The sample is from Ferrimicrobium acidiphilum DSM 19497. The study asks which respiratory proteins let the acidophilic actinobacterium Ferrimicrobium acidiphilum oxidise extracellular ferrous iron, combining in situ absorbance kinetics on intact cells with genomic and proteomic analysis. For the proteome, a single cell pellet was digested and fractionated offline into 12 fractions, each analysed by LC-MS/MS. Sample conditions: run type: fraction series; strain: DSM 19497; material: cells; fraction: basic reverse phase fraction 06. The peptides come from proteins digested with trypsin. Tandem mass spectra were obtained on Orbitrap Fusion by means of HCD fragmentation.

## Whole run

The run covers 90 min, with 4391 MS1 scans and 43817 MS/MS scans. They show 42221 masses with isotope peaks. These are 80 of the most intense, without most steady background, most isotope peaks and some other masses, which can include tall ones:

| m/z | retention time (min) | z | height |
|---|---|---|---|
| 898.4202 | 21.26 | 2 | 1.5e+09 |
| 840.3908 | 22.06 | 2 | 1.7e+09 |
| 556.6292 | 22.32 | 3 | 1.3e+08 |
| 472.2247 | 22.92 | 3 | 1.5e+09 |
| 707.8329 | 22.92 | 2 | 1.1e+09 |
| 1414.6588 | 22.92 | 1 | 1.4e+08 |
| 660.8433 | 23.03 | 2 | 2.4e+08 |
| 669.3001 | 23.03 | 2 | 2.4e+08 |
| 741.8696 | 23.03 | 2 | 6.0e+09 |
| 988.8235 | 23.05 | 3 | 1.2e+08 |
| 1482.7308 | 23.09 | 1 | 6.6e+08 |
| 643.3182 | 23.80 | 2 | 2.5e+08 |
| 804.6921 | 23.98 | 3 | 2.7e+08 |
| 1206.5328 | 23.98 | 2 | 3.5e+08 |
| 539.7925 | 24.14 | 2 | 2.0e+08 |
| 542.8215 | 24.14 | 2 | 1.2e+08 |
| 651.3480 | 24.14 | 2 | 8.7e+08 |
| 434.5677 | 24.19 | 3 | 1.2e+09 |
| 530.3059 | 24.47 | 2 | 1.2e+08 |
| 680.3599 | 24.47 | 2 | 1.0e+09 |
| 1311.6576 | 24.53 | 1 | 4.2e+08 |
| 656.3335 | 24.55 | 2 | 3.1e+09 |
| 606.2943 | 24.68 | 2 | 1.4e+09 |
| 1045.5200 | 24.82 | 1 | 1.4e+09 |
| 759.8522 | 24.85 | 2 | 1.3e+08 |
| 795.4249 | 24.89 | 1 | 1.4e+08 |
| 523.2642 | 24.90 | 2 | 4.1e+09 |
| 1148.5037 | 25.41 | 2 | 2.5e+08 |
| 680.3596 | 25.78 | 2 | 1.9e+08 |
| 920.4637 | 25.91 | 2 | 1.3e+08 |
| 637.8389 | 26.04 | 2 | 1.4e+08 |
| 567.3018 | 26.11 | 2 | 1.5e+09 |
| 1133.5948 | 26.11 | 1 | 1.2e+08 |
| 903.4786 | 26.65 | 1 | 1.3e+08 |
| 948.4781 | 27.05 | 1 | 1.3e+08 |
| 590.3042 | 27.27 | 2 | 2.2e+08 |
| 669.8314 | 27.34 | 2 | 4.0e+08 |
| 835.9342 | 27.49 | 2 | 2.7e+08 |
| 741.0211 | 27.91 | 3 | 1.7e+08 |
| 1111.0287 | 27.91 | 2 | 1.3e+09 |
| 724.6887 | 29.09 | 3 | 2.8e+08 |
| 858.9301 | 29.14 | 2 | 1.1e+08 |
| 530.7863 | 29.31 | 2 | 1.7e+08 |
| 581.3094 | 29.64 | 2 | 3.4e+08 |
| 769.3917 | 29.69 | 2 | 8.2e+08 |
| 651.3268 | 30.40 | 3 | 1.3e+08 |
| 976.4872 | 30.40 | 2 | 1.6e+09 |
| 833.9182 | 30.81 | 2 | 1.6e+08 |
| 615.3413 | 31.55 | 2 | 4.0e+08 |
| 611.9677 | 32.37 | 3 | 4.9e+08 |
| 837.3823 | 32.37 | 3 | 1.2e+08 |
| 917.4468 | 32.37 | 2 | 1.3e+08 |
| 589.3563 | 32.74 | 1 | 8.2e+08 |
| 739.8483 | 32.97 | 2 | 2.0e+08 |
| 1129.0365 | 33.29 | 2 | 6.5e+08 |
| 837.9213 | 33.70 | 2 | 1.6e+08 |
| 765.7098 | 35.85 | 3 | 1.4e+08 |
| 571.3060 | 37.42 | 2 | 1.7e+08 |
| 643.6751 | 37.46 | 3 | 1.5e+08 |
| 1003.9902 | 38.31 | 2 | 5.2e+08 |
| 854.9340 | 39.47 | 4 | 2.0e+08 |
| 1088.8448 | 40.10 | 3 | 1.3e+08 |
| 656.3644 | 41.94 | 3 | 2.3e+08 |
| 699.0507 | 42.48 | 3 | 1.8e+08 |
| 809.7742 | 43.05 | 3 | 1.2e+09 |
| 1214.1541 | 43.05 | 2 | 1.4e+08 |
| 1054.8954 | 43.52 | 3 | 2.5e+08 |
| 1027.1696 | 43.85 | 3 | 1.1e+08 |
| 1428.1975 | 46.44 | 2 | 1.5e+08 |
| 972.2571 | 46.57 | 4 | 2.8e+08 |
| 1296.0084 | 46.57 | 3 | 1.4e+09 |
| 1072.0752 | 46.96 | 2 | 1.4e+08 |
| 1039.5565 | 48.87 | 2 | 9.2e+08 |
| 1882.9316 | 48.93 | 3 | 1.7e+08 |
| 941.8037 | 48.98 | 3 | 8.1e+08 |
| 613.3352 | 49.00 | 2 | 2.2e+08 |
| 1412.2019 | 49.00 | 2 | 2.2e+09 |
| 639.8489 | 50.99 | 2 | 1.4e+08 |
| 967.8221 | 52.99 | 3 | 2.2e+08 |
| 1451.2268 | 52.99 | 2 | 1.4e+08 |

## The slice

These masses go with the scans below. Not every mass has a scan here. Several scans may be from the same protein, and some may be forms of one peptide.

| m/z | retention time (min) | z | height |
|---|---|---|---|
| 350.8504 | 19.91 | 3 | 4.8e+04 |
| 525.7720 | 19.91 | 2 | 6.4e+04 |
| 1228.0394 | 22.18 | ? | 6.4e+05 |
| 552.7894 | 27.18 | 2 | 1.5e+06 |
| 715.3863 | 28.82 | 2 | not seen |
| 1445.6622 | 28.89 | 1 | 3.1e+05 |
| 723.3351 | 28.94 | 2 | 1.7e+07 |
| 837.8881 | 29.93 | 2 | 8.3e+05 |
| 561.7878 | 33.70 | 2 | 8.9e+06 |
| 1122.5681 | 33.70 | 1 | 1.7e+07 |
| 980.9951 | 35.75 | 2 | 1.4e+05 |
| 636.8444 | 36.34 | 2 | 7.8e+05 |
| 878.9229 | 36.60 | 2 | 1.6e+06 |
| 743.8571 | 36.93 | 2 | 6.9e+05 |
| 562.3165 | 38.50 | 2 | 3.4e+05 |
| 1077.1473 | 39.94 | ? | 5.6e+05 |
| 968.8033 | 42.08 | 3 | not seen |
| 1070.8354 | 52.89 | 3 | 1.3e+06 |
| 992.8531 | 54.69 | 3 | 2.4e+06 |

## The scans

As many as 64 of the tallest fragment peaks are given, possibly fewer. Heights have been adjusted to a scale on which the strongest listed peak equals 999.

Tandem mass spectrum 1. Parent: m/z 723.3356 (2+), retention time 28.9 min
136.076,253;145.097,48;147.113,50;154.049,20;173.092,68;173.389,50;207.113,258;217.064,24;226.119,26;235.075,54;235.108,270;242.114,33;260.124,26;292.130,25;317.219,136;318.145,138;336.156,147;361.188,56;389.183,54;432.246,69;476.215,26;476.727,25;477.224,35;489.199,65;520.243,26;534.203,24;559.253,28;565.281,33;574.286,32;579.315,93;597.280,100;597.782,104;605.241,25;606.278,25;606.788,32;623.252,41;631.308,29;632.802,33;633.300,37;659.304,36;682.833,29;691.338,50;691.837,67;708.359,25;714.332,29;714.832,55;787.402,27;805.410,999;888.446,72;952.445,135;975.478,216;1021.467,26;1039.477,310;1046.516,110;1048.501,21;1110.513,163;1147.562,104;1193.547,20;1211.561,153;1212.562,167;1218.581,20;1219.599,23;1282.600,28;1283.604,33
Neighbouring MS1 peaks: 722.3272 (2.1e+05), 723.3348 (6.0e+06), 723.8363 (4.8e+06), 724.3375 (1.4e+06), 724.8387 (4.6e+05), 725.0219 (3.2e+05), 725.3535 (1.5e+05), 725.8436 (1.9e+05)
Plausible peptides:
* YATASM[Oxidation]PEFDGLK	very high
Interpreted peaks: immonium Y = 136.076; internal AT-CO = 145.097; y1+ = 147.113; internal AT = 173.092; a2+ = 207.113; internal SM[Oxidation]-H2O = 217.064; internal SM[Oxidation] = 235.075; b2+ = 235.108; internal TAS-H2O = 242.114; internal TAS = 260.124; y3+ = 317.219; b3-H2O+ = 318.145; b3+ = 336.156; b4-H2O+ = 389.183; y4+ = 432.246; b5-H2O+ = 476.215; y8++ = 476.727; internal PEFD = 489.199; y9++ = 520.243; y5+ = 579.315; y11-H2O++ = 597.280; y11-H2O++ isotope = 597.782; b6-H2O+ = 623.252; y12-H2O++ = 632.802; y12-H2O++ isotope = 633.300; internal PEFDGL = 659.304; precursor-CH4SO++ = 691.338; precursor-CH4SO++ isotope = 691.837; y6+ = 708.359; precursor-H2O++ = 714.332; y7-H2O+ = 787.402; y7+ = 805.410; y8-CH4SO+ = 888.446; y8+ = 952.445; y9-CH4SO+ = 975.478; y9-H2O+ = 1021.467; y9+ = 1039.477; y10-CH4SO+ = 1046.516; y10+ = 1110.513; y11-CH4SO+ = 1147.562; y11-H2O+ = 1193.547; y11+ = 1211.561; y11+ isotope = 1212.562; y12+ = 1282.600; y12+ isotope = 1283.604

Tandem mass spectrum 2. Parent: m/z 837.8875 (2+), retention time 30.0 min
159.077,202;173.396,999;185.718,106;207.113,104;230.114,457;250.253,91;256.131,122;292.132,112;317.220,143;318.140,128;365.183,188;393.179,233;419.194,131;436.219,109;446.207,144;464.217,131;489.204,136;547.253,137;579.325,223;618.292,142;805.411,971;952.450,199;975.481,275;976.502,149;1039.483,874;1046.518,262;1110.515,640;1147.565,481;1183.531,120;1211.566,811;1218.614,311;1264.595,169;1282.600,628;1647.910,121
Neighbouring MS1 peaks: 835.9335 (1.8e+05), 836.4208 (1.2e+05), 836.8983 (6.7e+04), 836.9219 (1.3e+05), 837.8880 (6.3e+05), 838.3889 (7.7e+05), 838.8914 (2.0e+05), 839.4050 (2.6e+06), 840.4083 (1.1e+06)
Compared with scan 1, this peptide measures about 229.10 Da heavier. Recurring here: that scan's y3+, y5+, y7+, y8+, y9+, y10+, y11+ and y12+. Moved by the same mass: that scan's b2+ to 464.217 (b5+ here).
Plausible peptides:
* TGAYATASM[Oxidation]PEFDGLK	very high
Interpreted peaks: b2+ = 159.077; b3+ = 230.114; internal GAY = 292.132; y3+ = 317.220; a4+ = 365.183; b4+ = 393.179; a5+ = 436.219; b5-H2O+ = 446.207; b5+ = 464.217; internal PEFD = 489.204; b6-H2O+ = 547.253; y5+ = 579.325; b7-H2O+ = 618.292; y7+ = 805.411; y8+ = 952.450; y9-CH4SO+ = 975.481; y9+ = 1039.483; y10-CH4SO+ = 1046.518; y10+ = 1110.515; y11-CH4SO+ = 1147.565; y11+ = 1211.566; y12-H2O+ = 1264.595; y12+ = 1282.600

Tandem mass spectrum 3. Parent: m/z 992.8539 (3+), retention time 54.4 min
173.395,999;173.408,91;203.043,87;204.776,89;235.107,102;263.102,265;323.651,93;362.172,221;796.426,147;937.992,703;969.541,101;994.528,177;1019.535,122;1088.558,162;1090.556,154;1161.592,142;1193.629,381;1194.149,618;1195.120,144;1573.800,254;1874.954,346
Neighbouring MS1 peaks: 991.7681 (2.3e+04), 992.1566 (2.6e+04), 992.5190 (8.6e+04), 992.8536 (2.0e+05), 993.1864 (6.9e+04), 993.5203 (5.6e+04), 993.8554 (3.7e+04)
Plausible peptides: not identified

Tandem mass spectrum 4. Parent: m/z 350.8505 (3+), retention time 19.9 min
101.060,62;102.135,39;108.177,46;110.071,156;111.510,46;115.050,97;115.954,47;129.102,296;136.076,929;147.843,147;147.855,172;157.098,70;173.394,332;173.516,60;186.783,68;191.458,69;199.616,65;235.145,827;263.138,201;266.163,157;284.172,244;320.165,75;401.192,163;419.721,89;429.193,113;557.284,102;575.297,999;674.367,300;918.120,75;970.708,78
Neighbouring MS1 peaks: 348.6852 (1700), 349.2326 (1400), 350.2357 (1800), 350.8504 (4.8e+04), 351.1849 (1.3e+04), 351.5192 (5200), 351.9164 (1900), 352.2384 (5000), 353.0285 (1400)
Plausible peptides:
* GGVYVGAYHK	high
Interpreted peaks: immonium H = 110.071; b2+ = 115.050; y1-H2O+ = 129.102; immonium Y = 136.076; internal GV = 157.098; internal VY-CO = 235.145; internal VY = 263.138; y2-H2O+ = 266.163; y2+ = 284.172; y5+ = 575.297; y6+ = 674.367

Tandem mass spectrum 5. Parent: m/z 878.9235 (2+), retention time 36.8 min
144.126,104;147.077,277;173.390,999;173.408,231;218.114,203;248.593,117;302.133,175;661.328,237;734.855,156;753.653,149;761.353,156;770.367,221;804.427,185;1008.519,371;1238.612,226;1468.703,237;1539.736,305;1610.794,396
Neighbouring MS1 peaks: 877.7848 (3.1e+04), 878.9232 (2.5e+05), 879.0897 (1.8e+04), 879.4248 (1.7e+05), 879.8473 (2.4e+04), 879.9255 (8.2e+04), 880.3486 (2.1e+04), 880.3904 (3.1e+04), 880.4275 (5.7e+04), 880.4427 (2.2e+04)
Plausible peptides:
* VHIDPLEGFTETEAAQ	high
Interpreted peaks: y1+ = 147.077; y2+ = 218.114; b12-H2O++ = 661.328; b13++ = 734.855; b14++ = 770.367; b7+ = 804.427; b9+ = 1008.519; b11+ = 1238.612; b13+ = 1468.703; b14+ = 1539.736

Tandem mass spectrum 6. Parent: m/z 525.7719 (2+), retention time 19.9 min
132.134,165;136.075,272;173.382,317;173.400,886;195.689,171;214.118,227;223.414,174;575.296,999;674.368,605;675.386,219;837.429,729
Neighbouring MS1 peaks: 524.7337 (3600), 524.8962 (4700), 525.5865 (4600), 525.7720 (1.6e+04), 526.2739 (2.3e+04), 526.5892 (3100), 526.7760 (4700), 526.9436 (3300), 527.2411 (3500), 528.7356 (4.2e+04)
Plausible peptides:
* GGVYVGAYHK	high
Interpreted peaks: immonium Y = 136.075; b3+ = 214.118; y5+ = 575.296; y6+ = 674.368; y7+ = 837.429

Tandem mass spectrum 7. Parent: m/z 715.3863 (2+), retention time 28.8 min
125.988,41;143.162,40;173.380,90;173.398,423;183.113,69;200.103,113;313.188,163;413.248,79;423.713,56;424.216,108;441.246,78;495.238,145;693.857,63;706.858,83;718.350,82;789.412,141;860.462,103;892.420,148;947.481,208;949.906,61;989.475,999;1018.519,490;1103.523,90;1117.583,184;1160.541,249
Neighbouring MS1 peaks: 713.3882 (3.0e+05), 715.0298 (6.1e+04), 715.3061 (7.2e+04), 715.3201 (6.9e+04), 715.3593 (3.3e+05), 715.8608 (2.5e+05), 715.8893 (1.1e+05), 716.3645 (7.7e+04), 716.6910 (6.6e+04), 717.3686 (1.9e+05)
Plausible peptides:
* AQLVASAGIEEVSR	high
Interpreted peaks: b2+ = 200.103; b3+ = 313.188; y7+ = 789.412; y9+ = 947.481; y10+ = 1018.519; y11+ = 1117.583

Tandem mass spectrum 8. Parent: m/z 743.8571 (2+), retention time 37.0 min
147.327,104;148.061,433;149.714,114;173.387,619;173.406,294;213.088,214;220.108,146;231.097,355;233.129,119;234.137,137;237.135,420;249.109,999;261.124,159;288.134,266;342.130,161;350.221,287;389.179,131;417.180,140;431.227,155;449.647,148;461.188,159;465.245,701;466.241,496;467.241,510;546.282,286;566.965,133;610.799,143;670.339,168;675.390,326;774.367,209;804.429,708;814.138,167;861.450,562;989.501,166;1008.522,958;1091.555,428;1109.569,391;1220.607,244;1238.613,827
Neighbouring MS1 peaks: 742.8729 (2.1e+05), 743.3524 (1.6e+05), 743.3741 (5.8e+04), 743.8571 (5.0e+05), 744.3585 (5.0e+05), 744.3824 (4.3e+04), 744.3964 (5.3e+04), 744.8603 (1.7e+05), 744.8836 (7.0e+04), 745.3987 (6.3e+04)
Compared with scan 5, this peptide measures about 270.13 Da lighter. The peaks in common include scan 5's b7+, b9+ and b11+.
Plausible peptides:
* VHIDPLEGFTETE	very high
Interpreted peaks: y1+ = 148.061; internal DP = 213.088; y2-H2O+ = 231.097; b2+ = 237.135; y2+ = 249.109; b3+ = 350.221; b8++ = 431.227; y4-H2O+ = 461.188; b4+ = 465.245; b10-H2O++ = 546.282; b11-H2O++ = 610.799; b12++ = 670.339; b6+ = 675.390; b7+ = 804.429; b8+ = 861.450; b9+ = 1008.522; b10-H2O+ = 1091.555; b10+ = 1109.569; b11-H2O+ = 1220.607; b11+ = 1238.613

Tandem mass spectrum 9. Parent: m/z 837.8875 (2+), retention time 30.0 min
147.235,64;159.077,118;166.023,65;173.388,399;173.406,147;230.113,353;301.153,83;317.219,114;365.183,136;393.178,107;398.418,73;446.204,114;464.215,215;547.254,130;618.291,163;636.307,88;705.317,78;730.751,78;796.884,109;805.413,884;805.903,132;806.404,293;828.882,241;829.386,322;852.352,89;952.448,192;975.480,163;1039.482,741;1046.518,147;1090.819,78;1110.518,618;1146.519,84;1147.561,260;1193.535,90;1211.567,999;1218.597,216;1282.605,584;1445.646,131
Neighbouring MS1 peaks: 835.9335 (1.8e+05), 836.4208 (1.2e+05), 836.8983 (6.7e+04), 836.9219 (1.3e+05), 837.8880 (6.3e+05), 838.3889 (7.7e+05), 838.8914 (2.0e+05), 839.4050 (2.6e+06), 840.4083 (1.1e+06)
The same precursor as scan 2 and at about the same time. Recurring here: scan 2's b5+, y3+, y7+, y8+, y9+, y10+, y11+ and y12+.
Plausible peptides:
* TGAYATASM[Oxidation]PEFDGLK	very high
Interpreted peaks: b2+ = 159.077; b3+ = 230.113; y3+ = 317.219; a4+ = 365.183; b4+ = 393.178; b5-H2O+ = 446.204; b5+ = 464.215; b6-H2O+ = 547.254; b7-H2O+ = 618.291; b7+ = 636.307; b8-H2O+ = 705.317; y7+ = 805.413; precursor-H2O++ = 828.882; precursor-NH3++ = 829.386; b9-H2O+ = 852.352; y8+ = 952.448; y9-CH4SO+ = 975.480; y9+ = 1039.482; y10-CH4SO+ = 1046.518; y10+ = 1110.518; y11-CH4SO+ = 1147.561; y11+ = 1211.567; y12-CH4SO+ = 1218.597; y12+ = 1282.605

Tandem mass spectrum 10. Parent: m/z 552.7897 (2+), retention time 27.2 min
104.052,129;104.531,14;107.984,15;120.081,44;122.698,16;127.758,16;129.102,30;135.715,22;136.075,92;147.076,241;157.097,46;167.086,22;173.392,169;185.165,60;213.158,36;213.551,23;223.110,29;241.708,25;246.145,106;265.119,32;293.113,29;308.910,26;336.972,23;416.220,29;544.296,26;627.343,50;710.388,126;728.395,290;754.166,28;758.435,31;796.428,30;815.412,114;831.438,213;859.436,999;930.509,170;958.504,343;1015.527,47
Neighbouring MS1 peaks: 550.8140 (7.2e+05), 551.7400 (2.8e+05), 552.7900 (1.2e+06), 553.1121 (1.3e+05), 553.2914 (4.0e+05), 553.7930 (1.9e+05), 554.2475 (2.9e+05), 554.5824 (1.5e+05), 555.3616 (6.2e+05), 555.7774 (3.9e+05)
Plausible peptides:
* IRVEETMVGA	very high
Interpreted peaks: immonium M = 104.052; internal VG-CO = 129.102; y2+ = 147.076; internal VG = 157.097; y3+ = 246.145; b5+ = 627.343; b6-H2O+ = 710.388; b6+ = 728.395; a7+ = 831.438; b7+ = 859.436; a8+ = 930.509; b8+ = 958.504; b9+ = 1015.527

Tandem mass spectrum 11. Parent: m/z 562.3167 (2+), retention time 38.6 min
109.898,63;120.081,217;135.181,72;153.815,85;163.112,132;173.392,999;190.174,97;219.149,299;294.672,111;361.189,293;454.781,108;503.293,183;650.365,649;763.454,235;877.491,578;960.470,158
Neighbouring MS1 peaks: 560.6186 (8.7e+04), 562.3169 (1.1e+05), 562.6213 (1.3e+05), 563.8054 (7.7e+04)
Plausible peptides:
* FVNIFGGITR	high
Interpreted peaks: immonium F = 120.081; a2+ = 219.149; b3+ = 361.189; y5+ = 503.293; y6+ = 650.365; y7+ = 763.454; y8+ = 877.491

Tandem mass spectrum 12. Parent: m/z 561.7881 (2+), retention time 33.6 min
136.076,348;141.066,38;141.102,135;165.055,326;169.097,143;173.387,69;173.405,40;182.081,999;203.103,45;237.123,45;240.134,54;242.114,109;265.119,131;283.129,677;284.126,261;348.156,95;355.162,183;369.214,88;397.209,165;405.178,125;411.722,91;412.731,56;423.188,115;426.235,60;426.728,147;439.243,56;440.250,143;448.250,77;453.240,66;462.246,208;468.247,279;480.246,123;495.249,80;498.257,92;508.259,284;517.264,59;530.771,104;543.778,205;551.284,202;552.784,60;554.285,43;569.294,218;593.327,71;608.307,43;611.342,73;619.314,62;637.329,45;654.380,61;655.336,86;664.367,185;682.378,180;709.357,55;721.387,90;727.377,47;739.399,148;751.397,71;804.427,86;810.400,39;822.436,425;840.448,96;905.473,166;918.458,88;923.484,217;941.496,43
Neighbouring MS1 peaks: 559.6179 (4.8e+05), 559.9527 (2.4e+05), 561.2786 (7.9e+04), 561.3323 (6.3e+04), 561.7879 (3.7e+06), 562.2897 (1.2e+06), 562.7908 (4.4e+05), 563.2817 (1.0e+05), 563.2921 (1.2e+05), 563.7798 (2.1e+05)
Plausible peptides:
* APADITIGTTY	high
Interpreted peaks: immonium Y = 136.076; a2+ = 141.102; b2+ = 169.097; y1+ = 182.081; internal TT = 203.103; b3+ = 240.134; y2-H2O+ = 265.119; y2+ = 283.129; internal PAD = 284.126; b4+ = 355.162; internal PADI = 397.209; y4-H2O+ = 423.188; a5+ = 440.250; b5+ = 468.247; internal PADIT = 498.257; b6-H2O+ = 551.284; precursor-H2O++ = 552.784; y5+ = 554.285; b6+ = 569.294; internal PADITI = 611.342; a7+ = 654.380; y6+ = 655.336; b7-H2O+ = 664.367; b7+ = 682.378; b8-H2O+ = 721.387; b8+ = 739.399; b9-H2O+ = 822.436; b9+ = 840.448; b10-H2O+ = 923.484; b10+ = 941.496

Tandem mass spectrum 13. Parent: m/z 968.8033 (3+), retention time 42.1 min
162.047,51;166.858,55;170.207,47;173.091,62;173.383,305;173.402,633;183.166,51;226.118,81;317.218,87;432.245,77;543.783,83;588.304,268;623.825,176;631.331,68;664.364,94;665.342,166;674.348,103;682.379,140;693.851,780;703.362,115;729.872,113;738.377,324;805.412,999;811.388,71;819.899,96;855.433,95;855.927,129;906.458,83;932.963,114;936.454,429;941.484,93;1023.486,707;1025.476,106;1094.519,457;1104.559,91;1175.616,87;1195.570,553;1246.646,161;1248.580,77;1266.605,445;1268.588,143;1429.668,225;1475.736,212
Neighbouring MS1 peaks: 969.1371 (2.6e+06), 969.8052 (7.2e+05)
Compared with scan 1, this peptide measures about 1458.73 Da heavier. The peaks in common include scan 1's y3+, y4+ and y7+.
Plausible peptides:
* APADITIGTTYAATGAYATASMPEFDGLK	very high
Interpreted peaks: internal AT = 173.091; y3+ = 317.218; y4+ = 432.245; b7-H2O+ = 664.364; b7+ = 682.379; y7+ = 805.412; y8+ = 936.454; b10+ = 941.484; y9+ = 1023.486; y10+ = 1094.519; b11+ = 1104.559; y11+ = 1195.570; b13+ = 1246.646; y12-H2O+ = 1248.580; y12+ = 1266.605; y13+ = 1429.668; b16+ = 1475.736

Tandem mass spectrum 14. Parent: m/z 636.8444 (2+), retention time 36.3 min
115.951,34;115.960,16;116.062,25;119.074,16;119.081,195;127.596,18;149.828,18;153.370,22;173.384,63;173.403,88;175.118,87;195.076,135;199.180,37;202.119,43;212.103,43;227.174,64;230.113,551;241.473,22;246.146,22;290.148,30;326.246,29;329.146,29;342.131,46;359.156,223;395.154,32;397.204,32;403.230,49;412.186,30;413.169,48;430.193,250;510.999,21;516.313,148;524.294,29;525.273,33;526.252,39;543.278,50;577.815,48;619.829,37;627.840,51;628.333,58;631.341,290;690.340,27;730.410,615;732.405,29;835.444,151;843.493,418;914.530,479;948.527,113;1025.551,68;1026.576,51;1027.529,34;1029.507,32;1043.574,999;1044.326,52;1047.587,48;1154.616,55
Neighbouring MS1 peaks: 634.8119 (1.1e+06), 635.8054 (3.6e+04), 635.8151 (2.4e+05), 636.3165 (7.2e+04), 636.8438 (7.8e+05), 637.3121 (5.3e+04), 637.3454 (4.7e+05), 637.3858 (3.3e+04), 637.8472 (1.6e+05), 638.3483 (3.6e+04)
Plausible peptides:
* TQEAIVDLLDR	very high
Interpreted peaks: y1+ = 175.118; internal LL-CO = 199.180; a2+ = 202.119; b2-H2O+ = 212.103; internal LL = 227.174; b2+ = 230.113; y2+ = 290.148; internal QEA = 329.146; b3-NH3+ = 342.131; b3+ = 359.156; y3+ = 403.230; b4-H2O+ = 412.186; b4-NH3+ = 413.169; b4+ = 430.193; y4+ = 516.313; b5-NH3+ = 526.252; b5+ = 543.278; precursor-H2O++ = 627.840; precursor-NH3++ = 628.333; y5+ = 631.341; y6+ = 730.410; y7+ = 843.493; y8+ = 914.530; y9+ = 1043.574

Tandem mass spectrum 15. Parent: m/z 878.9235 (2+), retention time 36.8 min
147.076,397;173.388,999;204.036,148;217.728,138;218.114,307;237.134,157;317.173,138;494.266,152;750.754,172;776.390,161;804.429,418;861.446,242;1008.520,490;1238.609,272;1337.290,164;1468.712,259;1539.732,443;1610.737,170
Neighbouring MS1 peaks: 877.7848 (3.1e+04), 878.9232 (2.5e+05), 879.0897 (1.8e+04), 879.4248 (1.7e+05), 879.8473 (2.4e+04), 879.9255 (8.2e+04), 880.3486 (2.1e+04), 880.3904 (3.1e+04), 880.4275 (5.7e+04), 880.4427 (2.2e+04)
Same precursor as scan 5 and at about the same time. The peaks in common include that scan's b7+, b9+, b11+, b13+, b14+, y1+ and y2+.
Plausible peptides:
* VHIDPLEGFTETEAAQ	very high
Interpreted peaks: y1+ = 147.076; y2+ = 218.114; b2+ = 237.134; b7+ = 804.429; b8+ = 861.446; b9+ = 1008.520; b11+ = 1238.609; b13+ = 1468.712; b14+ = 1539.732

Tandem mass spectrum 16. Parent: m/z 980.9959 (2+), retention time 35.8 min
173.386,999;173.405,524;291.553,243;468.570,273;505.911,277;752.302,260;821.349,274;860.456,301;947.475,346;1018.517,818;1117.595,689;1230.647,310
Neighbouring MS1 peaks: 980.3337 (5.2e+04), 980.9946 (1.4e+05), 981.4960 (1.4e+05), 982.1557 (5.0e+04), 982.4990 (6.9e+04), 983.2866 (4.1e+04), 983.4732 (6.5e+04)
Compared with scan 7, this peptide measures about 531.22 Da heavier. Recurring here: scan 7's y9+, y10+ and y11+.
Plausible peptides:
* TETEAAQLVASAGIEEVSR	high
Interpreted peaks: y8+ = 860.456; y9+ = 947.475; y10+ = 1018.517; y11+ = 1117.595; y12+ = 1230.647

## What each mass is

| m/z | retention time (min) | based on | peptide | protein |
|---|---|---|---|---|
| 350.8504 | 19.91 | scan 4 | GGVYVGAYHK | livK |
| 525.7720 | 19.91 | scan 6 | GGVYVGAYHK | livK |
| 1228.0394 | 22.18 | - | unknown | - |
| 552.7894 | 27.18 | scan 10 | IRVEETMVGA | sucC |
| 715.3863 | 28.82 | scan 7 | AQLVASAGIEEVSR | sucC |
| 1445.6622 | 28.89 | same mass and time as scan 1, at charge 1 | YATASM[Oxidation]PEFDGLK | livK |
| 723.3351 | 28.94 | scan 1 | YATASM[Oxidation]PEFDGLK | livK |
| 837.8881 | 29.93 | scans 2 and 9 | TGAYATASM[Oxidation]PEFDGLK | livK |
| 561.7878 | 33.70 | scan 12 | APADITIGTTY | livK |
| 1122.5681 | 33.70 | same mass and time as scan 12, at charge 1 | APADITIGTTY | livK |
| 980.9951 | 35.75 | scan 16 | TETEAAQLVASAGIEEVSR | sucC |
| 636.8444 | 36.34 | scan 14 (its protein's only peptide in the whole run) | TQEAIVDLLDR | Methyltransferase type 11 domain-containing protein (A0A0D8FS37) (rests on one peptide) |
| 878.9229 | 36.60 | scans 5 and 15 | VHIDPLEGFTETEAAQ | sucC |
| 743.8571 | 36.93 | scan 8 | VHIDPLEGFTETE | sucC |
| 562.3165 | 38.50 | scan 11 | FVNIFGGITR | sucC |
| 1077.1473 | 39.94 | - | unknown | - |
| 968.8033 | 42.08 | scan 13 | APADITIGTTYAATGAYATASMPEFDGLK | livK |
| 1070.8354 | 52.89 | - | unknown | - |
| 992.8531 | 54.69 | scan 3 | unknown | - |

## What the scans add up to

- Scans 1, 2, 4, 6, 9, 12 and 13: 5 peptides of Leucine-specific-binding protein (livK, A0A0D8FQH3). These scans cover residues 39-67 and 77-86 of its 421 residues.
- Scans 5, 7, 8, 10, 11, 15 and 16: 6 peptides of Succinate--CoA ligase [ADP-forming] subunit beta (sucC, A0A0D8FTE7). These scans cover residues 139-166, 307-316 and 361-370 of its 383 residues.